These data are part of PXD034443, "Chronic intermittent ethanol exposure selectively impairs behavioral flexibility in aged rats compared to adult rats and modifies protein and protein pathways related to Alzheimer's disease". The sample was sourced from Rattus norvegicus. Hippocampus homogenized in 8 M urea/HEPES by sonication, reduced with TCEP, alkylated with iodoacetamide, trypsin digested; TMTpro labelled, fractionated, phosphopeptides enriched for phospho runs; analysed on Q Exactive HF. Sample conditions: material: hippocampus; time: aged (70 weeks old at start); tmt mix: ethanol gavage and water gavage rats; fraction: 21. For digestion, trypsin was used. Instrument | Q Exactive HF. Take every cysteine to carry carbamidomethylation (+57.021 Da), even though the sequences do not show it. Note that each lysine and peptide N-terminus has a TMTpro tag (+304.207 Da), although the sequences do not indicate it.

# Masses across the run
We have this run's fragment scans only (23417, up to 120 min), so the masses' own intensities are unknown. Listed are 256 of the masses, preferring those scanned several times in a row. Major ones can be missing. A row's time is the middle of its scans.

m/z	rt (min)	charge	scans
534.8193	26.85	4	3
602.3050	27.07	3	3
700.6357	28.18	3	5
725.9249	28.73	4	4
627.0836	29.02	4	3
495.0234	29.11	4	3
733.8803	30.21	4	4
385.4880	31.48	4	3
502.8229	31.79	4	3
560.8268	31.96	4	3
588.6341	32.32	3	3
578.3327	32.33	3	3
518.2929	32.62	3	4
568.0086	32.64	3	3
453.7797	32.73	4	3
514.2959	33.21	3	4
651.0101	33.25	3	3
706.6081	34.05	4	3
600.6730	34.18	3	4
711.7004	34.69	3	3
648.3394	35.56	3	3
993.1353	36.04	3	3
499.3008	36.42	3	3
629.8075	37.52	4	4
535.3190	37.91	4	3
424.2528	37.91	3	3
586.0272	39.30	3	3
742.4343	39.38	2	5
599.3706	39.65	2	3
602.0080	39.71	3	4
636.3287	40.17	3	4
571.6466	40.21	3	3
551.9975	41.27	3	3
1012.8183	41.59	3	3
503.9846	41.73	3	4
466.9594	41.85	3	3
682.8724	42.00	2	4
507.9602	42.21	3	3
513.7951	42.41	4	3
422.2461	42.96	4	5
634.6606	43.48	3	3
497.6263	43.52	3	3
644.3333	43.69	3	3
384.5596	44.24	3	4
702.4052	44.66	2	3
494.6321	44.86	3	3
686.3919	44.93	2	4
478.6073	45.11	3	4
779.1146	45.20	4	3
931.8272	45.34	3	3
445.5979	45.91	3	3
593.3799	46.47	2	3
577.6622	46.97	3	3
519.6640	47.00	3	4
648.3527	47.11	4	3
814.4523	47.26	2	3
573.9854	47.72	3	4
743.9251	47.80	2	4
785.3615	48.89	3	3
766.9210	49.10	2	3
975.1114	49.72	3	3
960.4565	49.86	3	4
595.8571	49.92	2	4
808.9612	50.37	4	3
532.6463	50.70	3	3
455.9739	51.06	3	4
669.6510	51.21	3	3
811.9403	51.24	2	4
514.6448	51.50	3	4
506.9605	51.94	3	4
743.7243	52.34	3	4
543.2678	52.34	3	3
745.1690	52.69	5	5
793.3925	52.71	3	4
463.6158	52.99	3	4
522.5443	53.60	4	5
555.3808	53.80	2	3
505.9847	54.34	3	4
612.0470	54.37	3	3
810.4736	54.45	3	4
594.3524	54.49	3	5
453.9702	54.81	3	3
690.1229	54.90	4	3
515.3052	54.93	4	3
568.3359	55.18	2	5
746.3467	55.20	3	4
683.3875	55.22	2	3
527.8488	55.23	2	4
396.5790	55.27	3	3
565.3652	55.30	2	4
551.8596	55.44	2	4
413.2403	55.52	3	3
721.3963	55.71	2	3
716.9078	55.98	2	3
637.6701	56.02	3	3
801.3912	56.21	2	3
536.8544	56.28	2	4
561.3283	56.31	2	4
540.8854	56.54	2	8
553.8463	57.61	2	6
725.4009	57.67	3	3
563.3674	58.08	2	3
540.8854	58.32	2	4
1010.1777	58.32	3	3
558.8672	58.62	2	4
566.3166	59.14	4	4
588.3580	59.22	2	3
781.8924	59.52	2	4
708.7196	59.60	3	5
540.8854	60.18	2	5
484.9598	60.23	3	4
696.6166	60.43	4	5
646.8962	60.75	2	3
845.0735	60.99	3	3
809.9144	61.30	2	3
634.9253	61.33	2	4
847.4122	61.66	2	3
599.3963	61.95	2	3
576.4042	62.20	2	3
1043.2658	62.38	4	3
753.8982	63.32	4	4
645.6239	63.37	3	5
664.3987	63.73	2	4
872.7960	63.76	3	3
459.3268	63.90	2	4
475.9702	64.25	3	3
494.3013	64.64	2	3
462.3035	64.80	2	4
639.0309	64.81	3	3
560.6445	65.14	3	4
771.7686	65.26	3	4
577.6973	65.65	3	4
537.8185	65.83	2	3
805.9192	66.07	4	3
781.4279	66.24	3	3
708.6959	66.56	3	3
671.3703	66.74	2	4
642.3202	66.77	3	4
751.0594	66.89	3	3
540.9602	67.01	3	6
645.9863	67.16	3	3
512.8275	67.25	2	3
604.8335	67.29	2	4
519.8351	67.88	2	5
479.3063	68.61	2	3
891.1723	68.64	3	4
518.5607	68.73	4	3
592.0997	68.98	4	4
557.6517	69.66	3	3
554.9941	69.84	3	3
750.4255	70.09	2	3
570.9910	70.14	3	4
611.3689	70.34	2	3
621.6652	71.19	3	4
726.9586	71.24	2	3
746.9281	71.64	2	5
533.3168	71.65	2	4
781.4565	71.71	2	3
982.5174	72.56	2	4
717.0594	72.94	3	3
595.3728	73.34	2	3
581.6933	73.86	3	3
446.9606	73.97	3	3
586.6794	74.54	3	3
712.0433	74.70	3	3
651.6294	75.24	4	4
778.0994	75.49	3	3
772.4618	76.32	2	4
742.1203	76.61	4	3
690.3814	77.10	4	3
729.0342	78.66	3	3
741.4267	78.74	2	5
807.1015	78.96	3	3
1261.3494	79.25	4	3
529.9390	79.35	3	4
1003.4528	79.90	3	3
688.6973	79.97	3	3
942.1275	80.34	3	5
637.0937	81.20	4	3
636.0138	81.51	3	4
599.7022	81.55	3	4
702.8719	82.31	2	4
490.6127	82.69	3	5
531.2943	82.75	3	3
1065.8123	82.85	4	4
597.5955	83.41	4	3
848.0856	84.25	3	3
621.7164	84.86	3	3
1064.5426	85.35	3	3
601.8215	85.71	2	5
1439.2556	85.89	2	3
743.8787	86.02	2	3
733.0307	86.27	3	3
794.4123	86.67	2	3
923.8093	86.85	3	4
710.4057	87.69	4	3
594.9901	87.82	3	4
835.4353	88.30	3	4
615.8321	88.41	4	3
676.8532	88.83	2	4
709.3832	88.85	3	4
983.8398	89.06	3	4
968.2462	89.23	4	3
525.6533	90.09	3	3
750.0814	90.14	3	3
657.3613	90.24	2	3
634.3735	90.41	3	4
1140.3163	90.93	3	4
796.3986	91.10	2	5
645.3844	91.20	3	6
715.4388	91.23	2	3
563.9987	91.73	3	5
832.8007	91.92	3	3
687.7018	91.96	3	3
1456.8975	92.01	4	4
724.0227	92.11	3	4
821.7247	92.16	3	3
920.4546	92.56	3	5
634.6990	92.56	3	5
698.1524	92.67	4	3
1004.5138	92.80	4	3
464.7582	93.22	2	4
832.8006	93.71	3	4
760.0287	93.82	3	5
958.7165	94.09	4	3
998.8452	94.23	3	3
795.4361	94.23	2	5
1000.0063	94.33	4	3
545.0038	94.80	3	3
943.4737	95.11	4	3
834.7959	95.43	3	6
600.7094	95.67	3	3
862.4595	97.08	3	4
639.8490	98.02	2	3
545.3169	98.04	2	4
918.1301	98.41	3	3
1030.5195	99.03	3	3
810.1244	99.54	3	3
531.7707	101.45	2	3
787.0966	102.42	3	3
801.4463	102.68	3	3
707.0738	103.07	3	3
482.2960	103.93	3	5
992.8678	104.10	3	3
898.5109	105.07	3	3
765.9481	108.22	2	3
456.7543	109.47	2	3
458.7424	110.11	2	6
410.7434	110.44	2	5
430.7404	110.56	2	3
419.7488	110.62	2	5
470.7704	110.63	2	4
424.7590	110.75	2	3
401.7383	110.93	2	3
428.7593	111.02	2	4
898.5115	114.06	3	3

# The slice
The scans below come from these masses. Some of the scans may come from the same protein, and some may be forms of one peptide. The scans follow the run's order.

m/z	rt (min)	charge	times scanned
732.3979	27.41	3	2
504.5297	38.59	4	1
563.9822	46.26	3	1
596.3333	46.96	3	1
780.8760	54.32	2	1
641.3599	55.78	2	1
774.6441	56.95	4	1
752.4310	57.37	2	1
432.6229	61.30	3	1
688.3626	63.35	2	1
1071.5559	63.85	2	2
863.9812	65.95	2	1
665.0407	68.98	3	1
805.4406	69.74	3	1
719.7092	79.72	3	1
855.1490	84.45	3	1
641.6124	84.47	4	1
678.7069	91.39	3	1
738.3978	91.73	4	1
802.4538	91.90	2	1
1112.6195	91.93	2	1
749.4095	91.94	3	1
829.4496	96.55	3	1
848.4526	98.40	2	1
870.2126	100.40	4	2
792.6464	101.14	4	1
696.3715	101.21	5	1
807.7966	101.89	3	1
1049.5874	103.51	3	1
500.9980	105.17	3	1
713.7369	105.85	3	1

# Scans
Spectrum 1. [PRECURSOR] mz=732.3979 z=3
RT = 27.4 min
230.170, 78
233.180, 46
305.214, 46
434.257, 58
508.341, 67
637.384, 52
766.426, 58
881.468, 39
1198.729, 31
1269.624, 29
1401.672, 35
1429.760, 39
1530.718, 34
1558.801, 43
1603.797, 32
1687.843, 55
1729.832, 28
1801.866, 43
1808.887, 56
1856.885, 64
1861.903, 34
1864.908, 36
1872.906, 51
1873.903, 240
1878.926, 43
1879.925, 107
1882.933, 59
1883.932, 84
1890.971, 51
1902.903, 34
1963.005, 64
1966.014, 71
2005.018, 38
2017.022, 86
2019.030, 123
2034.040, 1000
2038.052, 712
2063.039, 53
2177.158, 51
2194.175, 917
Rank 1: ESSTCQKEEGK
How sure: 0.90
Source protein: Islet cell autoantigen 1 (Ica1, Q63054)
Ions assigned: 305.214 [cleaved tag]; 434.257 [b1]; 508.341 [y2]; 637.384 [y3]; 766.426 [y4]; 881.468 [y10^2]; 1198.729 [y5]; 1429.760 [b7]; 1558.801 [b8]; 1687.843 [b9]

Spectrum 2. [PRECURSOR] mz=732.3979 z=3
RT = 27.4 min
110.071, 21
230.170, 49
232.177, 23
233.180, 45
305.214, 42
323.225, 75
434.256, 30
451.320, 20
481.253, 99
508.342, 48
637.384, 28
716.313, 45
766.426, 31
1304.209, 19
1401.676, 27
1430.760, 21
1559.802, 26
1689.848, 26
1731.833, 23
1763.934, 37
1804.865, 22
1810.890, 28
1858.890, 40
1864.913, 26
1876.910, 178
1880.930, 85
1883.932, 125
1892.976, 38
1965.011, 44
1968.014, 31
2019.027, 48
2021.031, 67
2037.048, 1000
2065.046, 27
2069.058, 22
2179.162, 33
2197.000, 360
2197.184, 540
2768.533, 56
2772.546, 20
Same precursor as scan 1 and at about the same time. The peaks in common include scan 1's b1, y2, y3 and y4.
Rank 1: ESSTCQKEEGK
How sure: 0.90
Source protein: Islet cell autoantigen 1 (Ica1, Q63054)
Ions assigned: 305.214 [cleaved tag]; 434.256 [b1]; 451.320 [y1]; 508.342 [y2]; 637.384 [y3]; 766.426 [y4]

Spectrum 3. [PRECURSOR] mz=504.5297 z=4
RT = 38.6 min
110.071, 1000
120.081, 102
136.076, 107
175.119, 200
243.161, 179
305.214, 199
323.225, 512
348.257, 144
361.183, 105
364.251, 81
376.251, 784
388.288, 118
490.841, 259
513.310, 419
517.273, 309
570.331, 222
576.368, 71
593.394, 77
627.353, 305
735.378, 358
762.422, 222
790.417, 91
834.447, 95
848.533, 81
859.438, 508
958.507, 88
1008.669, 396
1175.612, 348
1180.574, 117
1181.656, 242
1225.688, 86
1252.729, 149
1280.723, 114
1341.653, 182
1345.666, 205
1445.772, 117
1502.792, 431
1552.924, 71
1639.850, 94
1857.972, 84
Rank 1: none found

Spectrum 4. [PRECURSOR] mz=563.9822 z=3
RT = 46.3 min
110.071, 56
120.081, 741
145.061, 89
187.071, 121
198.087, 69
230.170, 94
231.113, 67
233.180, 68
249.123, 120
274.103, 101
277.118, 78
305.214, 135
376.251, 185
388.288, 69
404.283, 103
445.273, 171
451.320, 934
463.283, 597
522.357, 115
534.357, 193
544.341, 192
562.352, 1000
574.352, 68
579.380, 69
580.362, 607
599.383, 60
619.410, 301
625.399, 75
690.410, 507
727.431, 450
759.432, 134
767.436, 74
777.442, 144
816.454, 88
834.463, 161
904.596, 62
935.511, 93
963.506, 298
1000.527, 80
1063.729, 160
Rank 1: ASVQSGEFEK
How sure: 0.99
Source protein: Adenomatous polyposis coli protein (Apc, P70478)
Ions assigned: 120.081 [Imm-F]; 145.061 [internal-SG]; 187.071 [internal-GE]; 249.123 [internal-EF-CO]; 274.103 [internal-SGE]; 277.118 [internal-EF]; 305.214 [cleaved tag]; 376.251 [b1]; 445.273 [b2-H2O]; 451.320 [y1]; 463.283 [b2]; 534.357 [a3]; 544.341 [b3-H2O]; 562.352 [b3]; 580.362 [y2]; 690.410 [b4]; 727.431 [y3]; 759.432 [b5-H2O]; 777.442 [b5]; 816.454 [b6-H2O]; 834.463 [b6]; 935.511 [a7]; 963.506 [b7]; 1000.527 [y6]

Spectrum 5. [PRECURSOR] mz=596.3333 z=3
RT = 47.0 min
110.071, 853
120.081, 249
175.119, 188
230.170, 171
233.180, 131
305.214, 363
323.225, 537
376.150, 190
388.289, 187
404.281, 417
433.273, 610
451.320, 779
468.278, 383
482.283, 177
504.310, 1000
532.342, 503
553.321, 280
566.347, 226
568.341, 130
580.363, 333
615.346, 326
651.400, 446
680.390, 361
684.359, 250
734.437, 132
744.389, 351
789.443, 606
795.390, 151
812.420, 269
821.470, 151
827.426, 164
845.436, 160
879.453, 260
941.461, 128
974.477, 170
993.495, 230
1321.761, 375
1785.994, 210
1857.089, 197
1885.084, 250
Rank 1: VQEQLSM(ox)AEK
How sure: 0.99
Source protein: Leucine zipper transcription factor-like protein 1 (Lztfl1, Q562C6)
Ions assigned: 305.214 [cleaved tag]; 404.281 [b1]; 451.320 [y1]; 532.342 [b2]; 580.363 [y2]; 651.400 [y3]; 734.437 [y4-CH4SO]; 789.443 [b4]; 821.470 [y5-CH4SO]

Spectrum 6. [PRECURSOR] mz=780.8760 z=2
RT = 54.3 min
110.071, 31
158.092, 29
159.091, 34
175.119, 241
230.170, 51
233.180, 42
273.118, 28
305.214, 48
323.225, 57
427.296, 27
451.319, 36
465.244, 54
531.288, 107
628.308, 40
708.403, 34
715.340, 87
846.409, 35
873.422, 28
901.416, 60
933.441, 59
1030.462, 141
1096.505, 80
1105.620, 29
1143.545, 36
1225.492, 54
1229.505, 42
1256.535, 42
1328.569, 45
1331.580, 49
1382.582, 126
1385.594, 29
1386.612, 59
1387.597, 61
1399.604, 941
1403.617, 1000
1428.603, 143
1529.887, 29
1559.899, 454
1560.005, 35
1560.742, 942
Rank 1: CYSWELQDR
How sure: 0.99
Source protein: Islet cell autoantigen 1 (Ica1, Q63054)
Ions assigned: 158.092 [y1-NH3]; 159.091 [Imm-W]; 175.119 [y1]; 273.118 [y2-NH3]; 305.214 [cleaved tag]; 465.244 [b1]; 531.288 [y4]; 628.308 [b2]; 715.340 [b3]; 846.409 [y6]; 873.422 [a4]; 901.416 [b4]; 933.441 [y7]; 1030.462 [b5]; 1096.505 [y8]; 1143.545 [b6]; 1560.742 [p]

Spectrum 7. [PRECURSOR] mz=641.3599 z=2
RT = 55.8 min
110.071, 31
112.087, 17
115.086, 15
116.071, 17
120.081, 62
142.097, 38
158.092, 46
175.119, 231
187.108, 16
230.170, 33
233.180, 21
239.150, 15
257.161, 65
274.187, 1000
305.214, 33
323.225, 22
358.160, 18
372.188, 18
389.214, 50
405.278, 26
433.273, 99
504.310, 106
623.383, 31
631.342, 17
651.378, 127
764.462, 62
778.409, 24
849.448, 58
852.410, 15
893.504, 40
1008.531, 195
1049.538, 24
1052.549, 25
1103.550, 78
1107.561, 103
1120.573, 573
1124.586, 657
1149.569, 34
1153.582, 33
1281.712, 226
Rank 1: QAFLEDVR
How sure: 0.99
Source protein: 6-phosphogluconate dehydrogenase, decarboxylating (Pgd, P85968)
Ions assigned: 112.087 [Imm-R-NH3]; 120.081 [Imm-F]; 158.092 [y1-NH3]; 175.119 [y1]; 257.161 [y2-NH3]; 274.187 [y2]; 305.214 [cleaved tag]; 358.160 [internal-LED]; 372.188 [y3-NH3]; 389.214 [y3]; 405.278 [a1]; 433.273 [b1]; 504.310 [b2]; 623.383 [a3]; 631.342 [y5]; 651.378 [b3]; 764.462 [b4]; 778.409 [y6]; 849.448 [y7]; 893.504 [b5]; 1008.531 [b6]; 1281.712 [p]

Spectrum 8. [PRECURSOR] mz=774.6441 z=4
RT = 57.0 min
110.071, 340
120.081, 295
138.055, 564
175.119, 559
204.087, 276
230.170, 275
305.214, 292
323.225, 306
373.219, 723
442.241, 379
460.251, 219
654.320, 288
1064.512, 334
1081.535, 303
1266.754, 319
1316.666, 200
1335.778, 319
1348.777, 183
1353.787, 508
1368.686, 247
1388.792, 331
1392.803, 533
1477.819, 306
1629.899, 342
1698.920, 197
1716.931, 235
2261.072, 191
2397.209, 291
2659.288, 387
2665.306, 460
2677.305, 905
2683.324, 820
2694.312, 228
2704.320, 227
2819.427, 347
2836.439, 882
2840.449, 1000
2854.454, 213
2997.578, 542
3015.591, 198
Rank 1: KLEESASFESLSPSSRPDS(ph)PTR
How sure: 0.80
Competing matches: another sequence or form (0.20)
Source protein: Adenomatous polyposis coli protein (Apc, P70478), if the peptide is right
Ions assigned: 120.081 [Imm-F]; 175.119 [y1]; 305.214 [cleaved tag]; 373.219 [y3]; 442.241 [y4-H3PO4]; 654.320 [y6-H3PO4]; 1081.535 [y10-H3PO4]; 1266.754 [b6]; 1335.778 [b7-H2O]; 1353.787 [b7]; 1368.686 [y13-H3PO4]; 1629.899 [b9]; 1698.920 [b10-H2O]; 1716.931 [b10]; 2261.072 [y21-H3PO4]

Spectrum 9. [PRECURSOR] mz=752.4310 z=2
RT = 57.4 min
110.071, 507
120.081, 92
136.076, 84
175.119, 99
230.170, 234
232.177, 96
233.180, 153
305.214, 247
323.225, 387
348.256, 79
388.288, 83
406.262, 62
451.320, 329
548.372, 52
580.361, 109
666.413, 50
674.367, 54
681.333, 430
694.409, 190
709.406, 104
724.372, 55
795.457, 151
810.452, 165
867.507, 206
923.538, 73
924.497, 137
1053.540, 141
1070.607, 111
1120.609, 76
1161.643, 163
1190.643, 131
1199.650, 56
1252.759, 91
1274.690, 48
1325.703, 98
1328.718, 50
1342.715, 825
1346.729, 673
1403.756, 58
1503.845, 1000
Rank 1: EFLTEEK
How sure: 0.99
Source protein: Ribosomal protein S6 kinase (Rps6ka4, D3ZSB7)
Ions assigned: 120.081 [Imm-F]; 305.214 [cleaved tag]; 406.262 [a1]; 451.320 [y1]; 580.361 [y2]; 666.413 [a3]; 694.409 [b3]; 709.406 [y3]; 795.457 [b4]; 810.452 [y4]; 923.538 [y5]; 924.497 [b5]; 1053.540 [b6]; 1070.607 [y6]; 1503.845 [p]

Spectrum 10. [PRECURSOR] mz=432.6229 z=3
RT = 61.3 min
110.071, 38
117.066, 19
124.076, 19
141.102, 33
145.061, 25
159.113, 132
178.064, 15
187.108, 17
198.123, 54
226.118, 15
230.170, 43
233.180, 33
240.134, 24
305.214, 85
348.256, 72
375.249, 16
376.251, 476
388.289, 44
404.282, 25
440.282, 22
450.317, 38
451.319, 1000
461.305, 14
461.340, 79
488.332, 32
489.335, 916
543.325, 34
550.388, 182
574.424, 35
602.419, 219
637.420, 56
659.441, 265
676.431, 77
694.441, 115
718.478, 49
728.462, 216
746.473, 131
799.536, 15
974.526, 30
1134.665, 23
Rank 1: ALLGSVK
How sure: 0.99
Source protein: 116 kDa U5 small nuclear ribonucleoprotein component (Eftud2, F1LM66)
Ions assigned: 117.066 [internal-GS-CO]; 145.061 [internal-GS]; 159.113 [internal-SV-CO]; 187.108 [internal-SV]; 305.214 [cleaved tag]; 348.256 [a1]; 376.251 [b1]; 451.319 [y1]; 461.340 [a2]; 489.335 [b2]; 550.388 [y2]; 574.424 [a3]; 602.419 [b3]; 637.420 [y3]; 659.441 [b4]; 676.431 [y4-H2O]; 694.441 [y4]; 718.478 [a5]; 728.462 [b5-H2O]; 746.473 [b5]

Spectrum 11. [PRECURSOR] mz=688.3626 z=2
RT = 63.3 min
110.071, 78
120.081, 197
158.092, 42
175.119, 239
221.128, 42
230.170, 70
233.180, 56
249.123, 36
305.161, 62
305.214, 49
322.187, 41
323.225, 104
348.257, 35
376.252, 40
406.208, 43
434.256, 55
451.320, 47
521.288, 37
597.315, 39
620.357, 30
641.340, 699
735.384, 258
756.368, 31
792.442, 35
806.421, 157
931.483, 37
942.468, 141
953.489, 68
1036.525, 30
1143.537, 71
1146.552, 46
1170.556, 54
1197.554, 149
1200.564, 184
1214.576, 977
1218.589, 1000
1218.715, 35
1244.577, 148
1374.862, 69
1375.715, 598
Rank 1: ESVDAFTFR
How sure: 0.99
Source protein: Kelch-like family member 26 (Klhl26, A0ABK0LIM8)
Ions assigned: 120.081 [Imm-F]; 158.092 [y1-NH3]; 175.119 [y1]; 305.161 [y2-NH3]; 305.214 [cleaved tag]; 322.187 [y2]; 406.208 [y3-NH3]; 434.256 [b1]; 521.288 [b2]; 620.357 [b3]; 641.340 [y5]; 735.384 [b4]; 756.368 [y6]; 806.421 [b5]; 942.468 [y8]; 953.489 [b6]; 1036.525 [b7-H2O]; 1375.715 [p]

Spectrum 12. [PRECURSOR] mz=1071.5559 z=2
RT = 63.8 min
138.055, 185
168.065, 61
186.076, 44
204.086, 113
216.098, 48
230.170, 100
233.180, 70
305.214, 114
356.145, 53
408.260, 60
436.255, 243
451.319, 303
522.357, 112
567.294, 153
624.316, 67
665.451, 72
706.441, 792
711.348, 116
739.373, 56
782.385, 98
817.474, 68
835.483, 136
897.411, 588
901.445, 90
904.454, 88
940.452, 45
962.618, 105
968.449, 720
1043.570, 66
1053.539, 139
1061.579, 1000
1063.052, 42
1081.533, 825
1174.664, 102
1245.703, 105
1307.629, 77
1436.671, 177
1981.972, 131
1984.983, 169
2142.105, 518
Rank 1: MMGSADALPEEPSAK
How sure: 0.99
Source protein: Ubiquitin carboxyl-terminal hydrolase (Usp14, Q5U2N2)
Ions assigned: 216.098 [internal-GSA]; 305.214 [cleaved tag]; 356.145 [internal-PEE]; 408.260 [a1]; 436.255 [b1]; 451.319 [y1]; 522.357 [y2]; 567.294 [b2]; 624.316 [b3]; 706.441 [y4]; 711.348 [b4]; 782.385 [b5]; 817.474 [y5-H2O]; 835.483 [y5]; 897.411 [b6]; 940.452 [a7]; 968.449 [b7]; 1043.570 [y7-H2O]; 1053.539 [a8]; 1061.579 [y7]; 1063.052 [p-NH3^2]; 1081.533 [b8]; 1174.664 [y8]; 1245.703 [y9]; 1307.629 [b10]; 1436.671 [b11]; 2142.105 [p]

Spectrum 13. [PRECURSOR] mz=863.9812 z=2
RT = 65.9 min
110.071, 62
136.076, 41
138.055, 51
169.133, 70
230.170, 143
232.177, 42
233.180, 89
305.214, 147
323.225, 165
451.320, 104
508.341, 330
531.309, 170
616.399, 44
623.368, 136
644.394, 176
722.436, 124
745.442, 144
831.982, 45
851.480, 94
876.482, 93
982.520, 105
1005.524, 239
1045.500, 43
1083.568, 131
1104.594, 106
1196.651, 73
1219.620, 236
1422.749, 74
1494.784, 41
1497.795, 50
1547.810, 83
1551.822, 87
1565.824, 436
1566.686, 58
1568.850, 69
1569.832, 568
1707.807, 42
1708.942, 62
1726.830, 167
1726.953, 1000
Rank 1: PELTMEVDGK
How sure: 0.99
Source protein: V-type proton ATPase catalytic subunit A (Atp6v1a, A0A1W2Q641)
Ions assigned: 305.214 [cleaved tag]; 451.320 [y1]; 508.341 [y2]; 531.309 [b2]; 616.399 [a3]; 623.368 [y3]; 644.394 [b3]; 722.436 [y4]; 745.442 [b4]; 851.480 [y5]; 876.482 [b5]; 982.520 [y6]; 1005.524 [b6]; 1083.568 [y7]; 1104.594 [b7]; 1196.651 [y8]; 1219.620 [b8]; 1726.953 [p]

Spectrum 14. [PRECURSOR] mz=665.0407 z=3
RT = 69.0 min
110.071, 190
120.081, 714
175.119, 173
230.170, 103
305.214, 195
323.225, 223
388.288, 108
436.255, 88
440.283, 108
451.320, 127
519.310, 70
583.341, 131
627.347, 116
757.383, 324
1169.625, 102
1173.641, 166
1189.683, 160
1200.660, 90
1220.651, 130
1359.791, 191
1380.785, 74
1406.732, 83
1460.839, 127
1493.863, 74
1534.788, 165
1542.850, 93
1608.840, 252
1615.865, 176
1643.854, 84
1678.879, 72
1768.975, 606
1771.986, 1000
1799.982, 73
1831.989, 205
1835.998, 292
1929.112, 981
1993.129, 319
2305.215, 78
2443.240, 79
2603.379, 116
Rank 1: unassigned

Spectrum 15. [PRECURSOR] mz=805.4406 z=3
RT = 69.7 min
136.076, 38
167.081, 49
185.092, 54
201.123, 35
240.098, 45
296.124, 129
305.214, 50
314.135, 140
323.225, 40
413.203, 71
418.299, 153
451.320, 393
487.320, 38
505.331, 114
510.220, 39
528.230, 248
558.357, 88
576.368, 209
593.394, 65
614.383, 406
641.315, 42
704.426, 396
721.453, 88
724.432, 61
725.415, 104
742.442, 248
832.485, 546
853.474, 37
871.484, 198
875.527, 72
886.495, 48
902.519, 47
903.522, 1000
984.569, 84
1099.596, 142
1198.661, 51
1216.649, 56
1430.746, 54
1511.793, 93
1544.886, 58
Rank 1: ISAQQAPSEVDLEQYK
How sure: 0.99
Source protein: Sec1 family domain-containing protein 1 (Scfd1, Q62991)
Ions assigned: 136.076 [Imm-Y]; 167.081 [internal-PS-H2O]; 185.092 [internal-PS]; 296.124 [internal-PSE-H2O]; 305.214 [cleaved tag]; 314.135 [internal-PSE]; 413.203 [internal-PSEV]; 418.299 [b1]; 451.320 [y1]; 487.320 [b2-H2O]; 505.331 [b2]; 528.230 [internal-PSEVD]; 558.357 [b3-H2O]; 576.368 [b3]; 614.383 [y2]; 641.315 [internal-PSEVDL]; 704.426 [b4]; 724.432 [y3-H2O]; 725.415 [y3-NH3]; 742.442 [y3]; 832.485 [b5]; 853.474 [y4-H2O]; 871.484 [y4]; 875.527 [a6]; 886.495 [b6-NH3]; 903.522 [b6]; 984.569 [y5]; 1099.596 [y6]; 1198.661 [y7]; 1216.649 [b9]; 1430.746 [b11]; 1511.793 [y10]

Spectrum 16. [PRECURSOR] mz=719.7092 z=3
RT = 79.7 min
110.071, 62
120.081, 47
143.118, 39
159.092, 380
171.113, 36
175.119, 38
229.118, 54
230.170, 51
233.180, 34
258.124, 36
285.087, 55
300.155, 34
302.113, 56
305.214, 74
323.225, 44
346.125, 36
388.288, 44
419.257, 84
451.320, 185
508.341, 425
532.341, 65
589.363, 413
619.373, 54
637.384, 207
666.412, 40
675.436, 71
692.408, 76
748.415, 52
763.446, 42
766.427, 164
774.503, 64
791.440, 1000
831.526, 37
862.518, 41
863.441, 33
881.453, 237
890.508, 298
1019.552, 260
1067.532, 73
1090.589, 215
Rank 1: NLGMAVEAWDEEGK
How sure: 0.99
Source protein: Acetoacetyl-CoA synthetase (Aacs, Q9JMI1)
Ions assigned: 143.118 [internal-LG-CO]; 159.092 [Imm-W]; 171.113 [internal-LG]; 229.118 [internal-VE]; 258.124 [internal-AW]; 300.155 [internal-AVE]; 302.113 [internal-WD]; 305.214 [cleaved tag]; 419.257 [b1]; 451.320 [y1]; 508.341 [y2]; 532.341 [b2]; 589.363 [b3]; 619.373 [y3-H2O]; 637.384 [y3]; 748.415 [y4-H2O]; 763.446 [a5]; 766.427 [y4]; 791.440 [b5]; 862.518 [a6]; 863.441 [y5-H2O]; 881.453 [y5]; 890.508 [b6]; 1019.552 [b7]; 1067.532 [y6]; 1090.589 [b8]
Probably mixed in: VLSAVGSAQLLM(ox)SQK (3+, m/z 719.42): 666.412 [y3]; 675.436 [b4]; 774.503 [b5]; 831.526 [b6]

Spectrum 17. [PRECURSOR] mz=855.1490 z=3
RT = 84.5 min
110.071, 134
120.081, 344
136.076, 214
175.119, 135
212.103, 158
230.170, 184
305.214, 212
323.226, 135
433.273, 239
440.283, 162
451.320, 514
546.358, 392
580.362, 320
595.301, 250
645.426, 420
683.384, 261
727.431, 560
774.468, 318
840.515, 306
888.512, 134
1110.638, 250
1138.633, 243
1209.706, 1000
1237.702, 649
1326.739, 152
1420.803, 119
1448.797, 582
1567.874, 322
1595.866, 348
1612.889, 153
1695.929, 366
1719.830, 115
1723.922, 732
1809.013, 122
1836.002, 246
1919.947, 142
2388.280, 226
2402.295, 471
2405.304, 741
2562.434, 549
Rank 1: YVRPGGGFVPNFQLFEK
How sure: 0.99
Source protein: Glutathione peroxidase 6 (Gpx6, Q64625) (or a close relative)
Ions assigned: 120.081 [Imm-F]; 136.076 [Imm-Y]; 212.103 [internal-PN]; 305.214 [cleaved tag]; 440.283 [a1]; 451.320 [y1]; 580.362 [y2]; 727.431 [y3]; 840.515 [y4]; 1110.638 [a8]; 1138.633 [b8]; 1209.706 [a9]; 1237.702 [b9]; 1326.739 [y8]; 1420.803 [a11]; 1448.797 [b11]; 1567.874 [a12]; 1595.866 [b12]; 1695.929 [a13]; 1723.922 [b13]

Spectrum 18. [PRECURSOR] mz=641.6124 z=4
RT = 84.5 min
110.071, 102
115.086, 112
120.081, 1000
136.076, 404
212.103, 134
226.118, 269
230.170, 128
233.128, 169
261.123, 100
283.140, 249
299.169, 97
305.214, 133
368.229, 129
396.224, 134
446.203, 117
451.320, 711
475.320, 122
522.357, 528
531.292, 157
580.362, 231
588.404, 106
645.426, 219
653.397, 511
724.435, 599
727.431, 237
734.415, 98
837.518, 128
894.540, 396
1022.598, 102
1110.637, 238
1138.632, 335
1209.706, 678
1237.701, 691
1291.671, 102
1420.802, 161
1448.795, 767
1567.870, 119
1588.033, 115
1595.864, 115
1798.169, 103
Same neutral mass as scan 17, at another charge and at about the same time. Shared peaks include that scan's b8, b9, b11, b12, y1, y2 and y3.
Rank 1: YVRPGGGFVPNFQLFEK
How sure: 0.90
Source protein: Glutathione peroxidase 6 (Gpx6, Q64625) (or a close relative)
Ions assigned: 120.081 [Imm-F]; 136.076 [Imm-Y]; 212.103 [internal-PN]; 305.214 [cleaved tag]; 451.320 [y1]; 580.362 [y2]; 727.431 [y3]; 1110.637 [a8]; 1138.632 [b8]; 1209.706 [a9]; 1237.701 [b9]; 1420.802 [a11]; 1448.795 [b11]; 1567.870 [a12]; 1595.864 [b12]

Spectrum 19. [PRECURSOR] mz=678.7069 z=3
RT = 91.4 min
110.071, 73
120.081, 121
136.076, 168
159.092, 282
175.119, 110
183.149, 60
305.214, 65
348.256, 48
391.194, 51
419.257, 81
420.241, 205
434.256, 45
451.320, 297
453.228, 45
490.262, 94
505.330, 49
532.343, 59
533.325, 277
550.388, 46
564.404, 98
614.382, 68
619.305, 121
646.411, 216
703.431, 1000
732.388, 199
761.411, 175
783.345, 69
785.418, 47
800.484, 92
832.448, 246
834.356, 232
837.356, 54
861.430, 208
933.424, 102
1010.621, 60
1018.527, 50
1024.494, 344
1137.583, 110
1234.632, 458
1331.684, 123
Rank 1: DILGPPLYELEVSER
How sure: 0.99
Source protein: Lon protease homolog 2, peroxisomal (Lonp2, Q3MIB4)
Ions assigned: 136.076 [Imm-Y]; 175.119 [y1]; 305.214 [cleaved tag]; 391.194 [y3]; 420.241 [b1]; 490.262 [y4]; 505.330 [a2]; 533.325 [b2]; 619.305 [y5]; 646.411 [b3]; 703.431 [b4]; 732.388 [y6]; 800.484 [b5]; 861.430 [y7]; 1010.621 [b7]; 1024.494 [y8]; 1137.583 [y9]; 1234.632 [y10]; 1331.684 [y11]

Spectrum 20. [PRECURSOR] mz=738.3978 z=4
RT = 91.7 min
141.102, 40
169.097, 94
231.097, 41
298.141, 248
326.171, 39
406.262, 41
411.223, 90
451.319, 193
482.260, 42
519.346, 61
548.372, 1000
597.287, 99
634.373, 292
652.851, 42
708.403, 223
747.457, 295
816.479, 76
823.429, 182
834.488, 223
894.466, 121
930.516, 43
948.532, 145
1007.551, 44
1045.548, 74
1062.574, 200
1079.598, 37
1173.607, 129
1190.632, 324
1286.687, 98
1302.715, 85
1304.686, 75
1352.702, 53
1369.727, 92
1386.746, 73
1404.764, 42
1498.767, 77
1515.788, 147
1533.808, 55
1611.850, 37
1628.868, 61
Rank 1: TLDLSNNQLTEIPAELADCPK
How sure: 0.99
Source protein: Leucine rich repeat containing 47 (Lrrc47, F1LT49)
Ions assigned: 141.102 [internal-PA-CO]; 169.097 [internal-PA]; 231.097 [internal-TE]; 298.141 [internal-PAE]; 406.262 [b1]; 411.223 [internal-EIPA]; 451.319 [y1]; 482.260 [internal-PAELA]; 519.346 [b2]; 548.372 [y2]; 597.287 [internal-PAELAD]; 634.373 [b3]; 652.851 [y9^2]; 708.403 [y3]; 747.457 [b4]; 816.479 [b5-H2O]; 823.429 [y4]; 834.488 [b5]; 894.466 [y5]; 930.516 [b6-H2O]; 948.532 [b6]; 1007.551 [y6]; 1045.548 [b7-NH3]; 1062.574 [b7]; 1173.607 [b8-NH3]; 1190.632 [b8]; 1286.687 [b9-NH3]; 1304.686 [y9]; 1386.746 [b10-H2O]; 1404.764 [b10]; 1515.788 [b11-H2O]; 1533.808 [b11]; 1628.868 [b12-H2O]

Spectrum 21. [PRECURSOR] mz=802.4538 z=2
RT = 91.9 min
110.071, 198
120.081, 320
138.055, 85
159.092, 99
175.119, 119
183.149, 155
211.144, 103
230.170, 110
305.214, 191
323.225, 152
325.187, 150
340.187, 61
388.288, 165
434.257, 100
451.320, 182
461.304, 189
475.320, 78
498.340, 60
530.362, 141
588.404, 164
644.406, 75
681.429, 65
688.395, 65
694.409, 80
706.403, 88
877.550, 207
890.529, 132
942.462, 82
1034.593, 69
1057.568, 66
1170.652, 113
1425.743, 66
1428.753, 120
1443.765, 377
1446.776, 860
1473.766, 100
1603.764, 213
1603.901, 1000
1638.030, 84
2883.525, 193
Rank 1: ELFLTFVTSSR
How sure: 0.90
Source protein: Aldehyde oxidase 1 (Aox1, Q9Z0U5)
Ions assigned: 120.081 [Imm-F]; 175.119 [y1]; 305.214 [cleaved tag]; 434.257 [b1]; 694.409 [b3]; 890.529 [b5-H2O]; 1057.568 [y9]; 1170.652 [y10]; 1603.901 [p]

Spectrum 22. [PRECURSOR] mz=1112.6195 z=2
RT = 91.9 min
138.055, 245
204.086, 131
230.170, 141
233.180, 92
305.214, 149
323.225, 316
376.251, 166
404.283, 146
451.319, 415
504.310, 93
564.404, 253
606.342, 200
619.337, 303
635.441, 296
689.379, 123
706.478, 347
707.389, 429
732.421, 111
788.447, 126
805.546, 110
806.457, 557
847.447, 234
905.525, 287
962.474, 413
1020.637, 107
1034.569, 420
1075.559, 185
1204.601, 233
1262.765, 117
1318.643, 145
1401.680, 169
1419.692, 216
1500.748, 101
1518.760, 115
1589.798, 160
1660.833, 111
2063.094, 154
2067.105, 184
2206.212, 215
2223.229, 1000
Rank 1: AQDLDDLENTVAALK
How sure: 0.99
Source protein: Leucine zipper transcription factor-like protein 1 (Lztfl1, Q562C6)
Ions assigned: 305.214 [cleaved tag]; 376.251 [b1]; 451.319 [y1]; 504.310 [b2]; 564.404 [y2]; 619.337 [b3]; 635.441 [y3]; 706.478 [y4]; 732.421 [b4]; 805.546 [y5]; 847.447 [b5]; 962.474 [b6]; 1020.637 [y7]; 1075.559 [b7]; 1204.601 [b8]; 1262.765 [y9]; 1318.643 [b9]; 1401.680 [b10-H2O]; 1419.692 [b10]; 1500.748 [b11-H2O]; 1518.760 [b11]; 1589.798 [b12]; 1660.833 [b13]

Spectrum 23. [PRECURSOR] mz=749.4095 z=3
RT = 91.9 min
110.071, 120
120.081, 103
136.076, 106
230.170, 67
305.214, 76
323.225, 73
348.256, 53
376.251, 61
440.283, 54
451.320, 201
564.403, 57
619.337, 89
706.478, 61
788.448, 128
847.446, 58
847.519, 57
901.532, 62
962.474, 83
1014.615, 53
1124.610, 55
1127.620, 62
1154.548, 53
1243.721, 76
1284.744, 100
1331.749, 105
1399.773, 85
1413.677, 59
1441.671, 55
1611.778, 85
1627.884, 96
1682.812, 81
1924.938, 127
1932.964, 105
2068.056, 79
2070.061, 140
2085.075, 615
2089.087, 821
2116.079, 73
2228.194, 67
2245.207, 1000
Relative to scan 22, the neutral mass is about 21.98 Da heavier. Recurring here: that scan's b1, b3, b5, b6, y1, y2 and y4. Moved by the same mass: scan 22's b10 to 1441.671, b12 to 1611.778, b13 to 1682.812, y9 to 1284.744.
Rank 1: AQDLDDLENTVAALK + a sodium ion in place of a proton (+21.982 Da) (site open)
How sure: 0.90
Source protein: Leucine zipper transcription factor-like protein 1 (Lztfl1, Q562C6)
Ions assigned: 305.214 [cleaved tag]; 348.256 [a1]; 376.251 [b1]; 451.320 [y1]; 564.403 [y2]; 619.337 [b3]; 706.478 [y4]; 847.446 [b5]; 962.474 [b6]; 1284.744 [y9]; 1399.773 [y10]; 1413.677 [a10]; 1441.671 [b10]; 1611.778 [b12]; 1627.884 [y12]; 1682.812 [b13]

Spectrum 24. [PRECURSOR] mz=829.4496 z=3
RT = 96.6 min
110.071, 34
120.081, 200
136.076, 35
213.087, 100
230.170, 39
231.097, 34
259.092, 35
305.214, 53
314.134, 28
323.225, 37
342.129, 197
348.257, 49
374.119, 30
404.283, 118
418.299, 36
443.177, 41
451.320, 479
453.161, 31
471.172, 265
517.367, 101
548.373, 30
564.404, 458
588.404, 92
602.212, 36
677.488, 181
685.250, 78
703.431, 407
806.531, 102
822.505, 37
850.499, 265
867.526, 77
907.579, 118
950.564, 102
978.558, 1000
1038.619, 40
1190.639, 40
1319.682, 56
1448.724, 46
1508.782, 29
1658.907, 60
Rank 1: VLADFQPDEEMTEILK
How sure: 0.99
Source protein: Breast cancer anti-estrogen resistance protein 3 homolog (Bcar3, D3ZAZ5)
Ions assigned: 120.081 [Imm-F]; 213.087 [internal-PD]; 231.097 [internal-TE]; 259.092 [internal-EE]; 305.214 [cleaved tag]; 342.129 [internal-PDE]; 374.119 [internal-DEE]; 404.283 [b1]; 451.320 [y1]; 471.172 [internal-PDEE]; 517.367 [b2]; 564.404 [y2]; 588.404 [b3]; 602.212 [internal-PDEEM]; 677.488 [y3]; 703.431 [b4]; 806.531 [y4]; 822.505 [a5]; 850.499 [b5]; 907.579 [y5]; 950.564 [a6]; 978.558 [b6]; 1038.619 [y6]; 1190.639 [b8]; 1319.682 [b9]; 1448.724 [b10]; 1508.782 [y10]

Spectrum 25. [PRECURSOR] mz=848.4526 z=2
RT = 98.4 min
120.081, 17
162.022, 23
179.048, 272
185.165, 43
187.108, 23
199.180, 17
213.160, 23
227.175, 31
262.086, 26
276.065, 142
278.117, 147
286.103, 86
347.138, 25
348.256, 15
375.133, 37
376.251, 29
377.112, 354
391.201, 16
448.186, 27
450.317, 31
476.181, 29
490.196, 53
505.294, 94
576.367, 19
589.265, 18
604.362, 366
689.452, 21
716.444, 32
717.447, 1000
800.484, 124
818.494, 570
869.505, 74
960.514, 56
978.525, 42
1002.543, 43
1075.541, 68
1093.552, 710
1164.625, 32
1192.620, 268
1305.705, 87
Rank 1: AEVITCDVLLVC
How sure: 0.99
Source protein: Dihydrolipoyl dehydrogenase, mitochondrial (Dld, Q6P6R2)
Ions assigned: 179.048 [y1]; 185.165 [internal-VI-CO]; 199.180 [internal-LL-CO]; 213.160 [internal-VI]; 227.175 [internal-LL]; 262.086 [internal-TC]; 276.065 [internal-CD]; 278.117 [y2]; 348.256 [a1]; 375.133 [internal-CDV]; 376.251 [b1]; 377.112 [internal-TCD]; 391.201 [y3]; 476.181 [internal-TCDV]; 490.196 [internal-ITCD]; 505.294 [b2]; 576.367 [a3]; 604.362 [b3]; 689.452 [a4]; 717.447 [b4]; 800.484 [b5-H2O]; 818.494 [b5]; 960.514 [b6-H2O]; 978.525 [b6]; 1075.541 [b7-H2O]; 1093.552 [b7]; 1164.625 [a8]; 1192.620 [b8]; 1305.705 [b9]

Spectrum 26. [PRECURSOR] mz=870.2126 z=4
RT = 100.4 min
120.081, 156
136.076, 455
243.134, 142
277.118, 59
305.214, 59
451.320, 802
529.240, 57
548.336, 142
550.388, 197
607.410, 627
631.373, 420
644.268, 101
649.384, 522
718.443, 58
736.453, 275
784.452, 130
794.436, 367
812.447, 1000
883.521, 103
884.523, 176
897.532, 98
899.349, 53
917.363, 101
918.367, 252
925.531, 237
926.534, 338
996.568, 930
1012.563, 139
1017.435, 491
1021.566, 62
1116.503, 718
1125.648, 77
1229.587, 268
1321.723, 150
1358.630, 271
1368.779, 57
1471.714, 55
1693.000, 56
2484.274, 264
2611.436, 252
Rank 1: GSVTYIAPPGNYDASDVVLELEFEGVK
How sure: 0.90
Source protein: V-type proton ATPase catalytic subunit A (Atp6v1a, A0A1W2Q641)
Ions assigned: 120.081 [Imm-F]; 136.076 [Imm-Y]; 243.134 [internal-LE]; 277.118 [internal-EF]; 305.214 [cleaved tag]; 451.320 [y1]; 529.240 [internal-PPGNY]; 548.336 [b3]; 550.388 [y2]; 607.410 [y3]; 631.373 [b4-H2O]; 644.268 [internal-PPGNYD]; 649.384 [b4]; 718.443 [y4-H2O]; 736.453 [y4]; 784.452 [a5]; 794.436 [b5-H2O]; 812.447 [b5]; 883.521 [y5]; 897.532 [a6]; 925.531 [b6]; 996.568 [b7]; 1012.563 [y6]; 1125.648 [y7]

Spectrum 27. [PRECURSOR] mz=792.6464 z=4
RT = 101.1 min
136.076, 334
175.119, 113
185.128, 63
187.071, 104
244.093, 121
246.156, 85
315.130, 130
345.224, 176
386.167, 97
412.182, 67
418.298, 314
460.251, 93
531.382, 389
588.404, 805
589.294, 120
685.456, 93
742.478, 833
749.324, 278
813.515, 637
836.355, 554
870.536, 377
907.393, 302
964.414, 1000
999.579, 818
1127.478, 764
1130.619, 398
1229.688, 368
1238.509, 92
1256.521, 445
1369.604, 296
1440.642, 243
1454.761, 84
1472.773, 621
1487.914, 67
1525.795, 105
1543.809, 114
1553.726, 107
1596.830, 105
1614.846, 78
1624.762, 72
Rank 1: ILGPGAGEMVNEAALALEYGASCEDVAR
How sure: 0.99
Source protein: Dihydrolipoyl dehydrogenase, mitochondrial (Dld, Q6P6R2)
Ions assigned: 136.076 [Imm-Y]; 175.119 [y1]; 185.128 [internal-AL]; 187.071 [internal-GE]; 244.093 [internal-NE]; 246.156 [y2]; 315.130 [internal-NEA]; 345.224 [y3]; 386.167 [internal-NEAA]; 412.182 [internal-PGAGE]; 418.298 [b1]; 460.251 [y4]; 531.382 [b2]; 588.404 [b3]; 589.294 [y5]; 685.456 [b4]; 742.478 [b5]; 749.324 [y6]; 813.515 [b6]; 836.355 [y7]; 870.536 [b7]; 907.393 [y8]; 964.414 [y9]; 999.579 [b8]; 1127.478 [y10]; 1130.619 [b9]; 1229.688 [b10]; 1238.509 [y11-H2O]; 1256.521 [y11]; 1369.604 [y12]; 1440.642 [y13]; 1454.761 [b12-H2O]; 1472.773 [b12]; 1525.795 [b13-H2O]; 1543.809 [b13]; 1553.726 [y14]; 1596.830 [b14-H2O]; 1614.846 [b14]; 1624.762 [y15]

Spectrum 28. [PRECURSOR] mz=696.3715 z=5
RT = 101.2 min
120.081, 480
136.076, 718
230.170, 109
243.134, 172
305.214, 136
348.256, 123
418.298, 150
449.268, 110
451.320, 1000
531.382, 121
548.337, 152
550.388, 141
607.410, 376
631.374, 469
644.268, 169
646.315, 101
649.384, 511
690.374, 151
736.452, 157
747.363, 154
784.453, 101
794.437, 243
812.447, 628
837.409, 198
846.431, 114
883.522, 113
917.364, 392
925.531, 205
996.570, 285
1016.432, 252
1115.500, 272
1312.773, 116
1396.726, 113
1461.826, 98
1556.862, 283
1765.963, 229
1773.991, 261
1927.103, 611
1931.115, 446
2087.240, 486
Same neutral mass as scan 26, at another charge. Recurring here: scan 26's b5, b6, b7, y1, y2, y3, y4 and y5.
Rank 1: GSVTYIAPPGNYDASDVVLELEFEGVK
How sure: 0.90
Source protein: V-type proton ATPase catalytic subunit A (Atp6v1a, A0A1W2Q641)
Ions assigned: 120.081 [Imm-F]; 136.076 [Imm-Y]; 243.134 [internal-LE]; 305.214 [cleaved tag]; 449.268 [b2]; 451.320 [y1]; 548.337 [b3]; 550.388 [y2]; 607.410 [y3]; 631.374 [b4-H2O]; 644.268 [internal-PPGNYD]; 649.384 [b4]; 736.452 [y4]; 784.453 [a5]; 794.437 [b5-H2O]; 812.447 [b5]; 883.522 [y5]; 925.531 [b6]; 996.570 [b7]

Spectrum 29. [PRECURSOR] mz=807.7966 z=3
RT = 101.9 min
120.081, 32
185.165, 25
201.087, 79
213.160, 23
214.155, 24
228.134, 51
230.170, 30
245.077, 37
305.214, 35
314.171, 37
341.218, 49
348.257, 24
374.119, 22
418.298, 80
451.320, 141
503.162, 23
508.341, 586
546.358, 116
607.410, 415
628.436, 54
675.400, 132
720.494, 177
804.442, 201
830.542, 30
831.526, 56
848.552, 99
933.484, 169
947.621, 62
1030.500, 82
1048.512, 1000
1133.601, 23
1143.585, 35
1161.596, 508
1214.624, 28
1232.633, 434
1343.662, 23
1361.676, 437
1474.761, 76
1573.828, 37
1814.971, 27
Rank 1: LQEEEDLAEIVQLVGK
How sure: 0.99
Source protein: V-type proton ATPase catalytic subunit A (Atp6v1a, A0A1W2Q641)
Ions assigned: 185.165 [internal-IV-CO]; 201.087 [internal-AE]; 213.160 [internal-IV]; 228.134 [internal-VQ]; 245.077 [internal-ED]; 305.214 [cleaved tag]; 314.171 [internal-LAE]; 341.218 [internal-IVQ]; 374.119 [internal-EED]; 418.298 [b1]; 451.320 [y1]; 503.162 [internal-EEED]; 508.341 [y2]; 546.358 [b2]; 607.410 [y3]; 675.400 [b3]; 720.494 [y4]; 804.442 [b4]; 831.526 [y5-NH3]; 848.552 [y5]; 933.484 [b5]; 947.621 [y6]; 1030.500 [b6-H2O]; 1048.512 [b6]; 1133.601 [a7]; 1143.585 [b7-H2O]; 1161.596 [b7]; 1214.624 [b8-H2O]; 1232.633 [b8]; 1343.662 [b9-H2O]; 1361.676 [b9]; 1474.761 [b10]; 1573.828 [b11]; 1814.971 [b13]

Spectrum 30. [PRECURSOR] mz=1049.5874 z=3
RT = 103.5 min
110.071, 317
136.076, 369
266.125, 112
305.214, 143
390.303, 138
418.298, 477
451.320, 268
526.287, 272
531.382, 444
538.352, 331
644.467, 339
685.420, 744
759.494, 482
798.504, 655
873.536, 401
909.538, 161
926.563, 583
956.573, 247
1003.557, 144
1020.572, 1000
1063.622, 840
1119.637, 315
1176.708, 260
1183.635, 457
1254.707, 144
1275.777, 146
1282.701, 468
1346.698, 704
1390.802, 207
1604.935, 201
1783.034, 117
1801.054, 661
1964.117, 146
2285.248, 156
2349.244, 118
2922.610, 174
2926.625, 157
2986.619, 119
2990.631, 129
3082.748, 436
Rank 1: IIIDNM(ox)YYPVTLDVLHQIFSK
How sure: 0.99
Source protein: Polypyrimidine tract-binding protein 2 (Ptbp2, Q66H20)
Ions assigned: 110.071 [Imm-H]; 136.076 [Imm-Y]; 266.125 [internal-HQ]; 305.214 [cleaved tag]; 390.303 [a1]; 418.298 [b1]; 451.320 [y1]; 526.287 [internal-PVTLD]; 531.382 [b2]; 538.352 [y2]; 644.467 [b3]; 685.420 [y3]; 759.494 [b4]; 798.504 [y4]; 873.536 [b5]; 909.538 [y5-NH3]; 926.563 [y5]; 956.573 [b6-CH4SO]; 1020.572 [b6]; 1063.622 [y6]; 1119.637 [b7-CH4SO]; 1176.708 [y7]; 1183.635 [b7]; 1275.777 [y8]; 1282.701 [b8-CH4SO]; 1346.698 [b8]; 1390.802 [y9]; 1604.935 [y11]; 1783.034 [y13-H2O]; 1801.054 [y13]; 1964.117 [y14]; 2285.248 [b17-CH4SO]; 2349.244 [b17]

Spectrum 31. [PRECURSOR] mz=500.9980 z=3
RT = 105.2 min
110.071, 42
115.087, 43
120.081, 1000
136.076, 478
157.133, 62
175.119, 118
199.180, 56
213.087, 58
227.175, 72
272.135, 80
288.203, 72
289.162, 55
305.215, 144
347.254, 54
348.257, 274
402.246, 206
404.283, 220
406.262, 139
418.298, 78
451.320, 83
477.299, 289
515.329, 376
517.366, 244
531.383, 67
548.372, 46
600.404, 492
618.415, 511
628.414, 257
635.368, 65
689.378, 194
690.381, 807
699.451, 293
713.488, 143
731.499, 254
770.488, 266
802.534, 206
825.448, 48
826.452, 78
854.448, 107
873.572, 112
Rank 1: VLTLAALLLNR
How sure: 0.99
Source protein: Protein fem-1 homolog B (Fem1b, P0C6P7)
Ions assigned: 175.119 [y1]; 199.180 [internal-LL-CO]; 227.175 [internal-LL]; 272.135 [y2-NH3]; 289.162 [y2]; 305.215 [cleaved tag]; 402.246 [y3]; 404.283 [b1]; 515.329 [y4]; 517.366 [b2]; 600.404 [b3-H2O]; 618.415 [b3]; 628.414 [y5]; 699.451 [y6]; 713.488 [b4-H2O]; 731.499 [b4]; 770.488 [y7]; 802.534 [b5]; 873.572 [b6]

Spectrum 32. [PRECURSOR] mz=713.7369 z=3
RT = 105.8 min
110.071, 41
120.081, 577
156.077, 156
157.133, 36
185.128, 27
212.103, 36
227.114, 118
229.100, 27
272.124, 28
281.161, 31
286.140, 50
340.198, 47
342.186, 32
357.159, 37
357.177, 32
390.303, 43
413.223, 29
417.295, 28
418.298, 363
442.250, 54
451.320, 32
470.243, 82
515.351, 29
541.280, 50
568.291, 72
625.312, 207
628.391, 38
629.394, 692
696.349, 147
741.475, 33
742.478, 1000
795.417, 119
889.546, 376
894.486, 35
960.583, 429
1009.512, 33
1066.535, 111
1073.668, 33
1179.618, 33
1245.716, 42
Rank 1: IPNIFAIGDVVAGPMLAH
How sure: 0.99
Source protein: Dihydrolipoyl dehydrogenase, mitochondrial (Dld, Q6P6R2)
Ions assigned: 110.071 [Imm-H]; 120.081 [Imm-F]; 156.077 [y1]; 157.133 [internal-AI-CO]; 185.128 [internal-AI]; 212.103 [internal-PN]; 227.114 [y2]; 229.100 [internal-PM]; 272.124 [internal-GDV]; 286.140 [internal-IGD]; 340.198 [y3]; 342.186 [internal-PML]; 357.159 [internal-AGPM]; 357.177 [internal-AIGD]; 390.303 [a1]; 413.223 [internal-PMLA]; 418.298 [b1]; 515.351 [b2]; 568.291 [y5]; 625.312 [y6]; 629.394 [b3]; 696.349 [y7]; 742.478 [b4]; 795.417 [y8]; 889.546 [b5]; 894.486 [y9]; 960.583 [b6]; 1009.512 [y10]; 1066.535 [y11]; 1073.668 [b7]; 1179.618 [y12]; 1245.716 [b9]

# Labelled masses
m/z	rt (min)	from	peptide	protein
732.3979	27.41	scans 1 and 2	ESSTCQKEEGK	Ica1
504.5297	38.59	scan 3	not assigned	-
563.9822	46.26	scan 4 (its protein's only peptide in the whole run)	ASVQSGEFEK	Apc (rests on one peptide)
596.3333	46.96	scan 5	VQEQLSM(ox)AEK	Lztfl1
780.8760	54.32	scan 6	CYSWELQDR	Ica1
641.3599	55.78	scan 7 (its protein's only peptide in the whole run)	QAFLEDVR	Pgd (rests on one peptide)
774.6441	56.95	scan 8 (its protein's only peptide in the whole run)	KLEESASFESLSPSSRPDS(ph)PTR (uncertain)	Apc, if the peptide is right (rests on one peptide)
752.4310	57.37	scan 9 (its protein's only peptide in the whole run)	EFLTEEK	Rps6ka4 (rests on one peptide)
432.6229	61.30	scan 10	ALLGSVK	Eftud2
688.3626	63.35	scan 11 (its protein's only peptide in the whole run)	ESVDAFTFR	Klhl26 (rests on one peptide)
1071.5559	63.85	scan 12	MMGSADALPEEPSAK	Usp14
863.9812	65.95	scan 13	PELTMEVDGK	Atp6v1a
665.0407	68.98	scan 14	not assigned	-
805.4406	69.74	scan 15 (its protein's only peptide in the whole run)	ISAQQAPSEVDLEQYK	Scfd1 (rests on one peptide)
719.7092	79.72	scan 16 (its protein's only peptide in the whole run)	NLGMAVEAWDEEGK	Aacs (rests on one peptide)
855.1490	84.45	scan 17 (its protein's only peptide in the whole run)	YVRPGGGFVPNFQLFEK	Gpx6 (or a close relative) (rests on one peptide)
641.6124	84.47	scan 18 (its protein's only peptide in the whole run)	YVRPGGGFVPNFQLFEK	Gpx6 (or a close relative) (rests on one peptide)
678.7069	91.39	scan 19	DILGPPLYELEVSER	Lonp2
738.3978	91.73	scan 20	TLDLSNNQLTEIPAELADCPK	Lrrc47
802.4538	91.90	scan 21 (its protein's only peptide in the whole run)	ELFLTFVTSSR	Aox1 (rests on one peptide)
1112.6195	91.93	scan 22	AQDLDDLENTVAALK	Lztfl1
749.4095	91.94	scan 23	AQDLDDLENTVAALK and a sodium ion in place of a proton (+21.982 Da), position not fixed by the fragments	Lztfl1
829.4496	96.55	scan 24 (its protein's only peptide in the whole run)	VLADFQPDEEMTEILK	Bcar3 (rests on one peptide)
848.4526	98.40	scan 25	AEVITCDVLLVC	Dld
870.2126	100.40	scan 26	GSVTYIAPPGNYDASDVVLELEFEGVK	Atp6v1a
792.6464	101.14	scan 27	ILGPGAGEMVNEAALALEYGASCEDVAR	Dld
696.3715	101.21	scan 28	GSVTYIAPPGNYDASDVVLELEFEGVK	Atp6v1a
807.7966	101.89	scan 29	LQEEEDLAEIVQLVGK	Atp6v1a
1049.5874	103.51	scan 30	IIIDNM(ox)YYPVTLDVLHQIFSK	Ptbp2
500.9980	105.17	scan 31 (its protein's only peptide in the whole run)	VLTLAALLLNR	Fem1b (rests on one peptide)
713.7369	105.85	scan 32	IPNIFAIGDVVAGPMLAH	Dld

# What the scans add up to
- Scans 1, 2 and 6: 2 peptides of Islet cell autoantigen 1 (Ica1, Q63054). These scans cover residues 6-14 and 311-321 of its 480 residues.
- Scans 5, 22 and 23: 2 peptides of Leucine zipper transcription factor-like protein 1 (Lztfl1, Q562C6). These scans cover residues 205-219 and 250-259 of its 299 residues.
- Scans 13, 26, 28 and 29: 3 peptides of V-type proton ATPase catalytic subunit A (Atp6v1a, A0A1W2Q641). These scans cover residues 220-246, 338-347 and 529-544 of its 663 residues.
- Scans 25, 27 and 32: 3 peptides of Dihydrolipoyl dehydrogenase, mitochondrial (Dld, Q6P6R2). These scans cover residues 301-312, 347-364 and 455-482 of its 509 residues.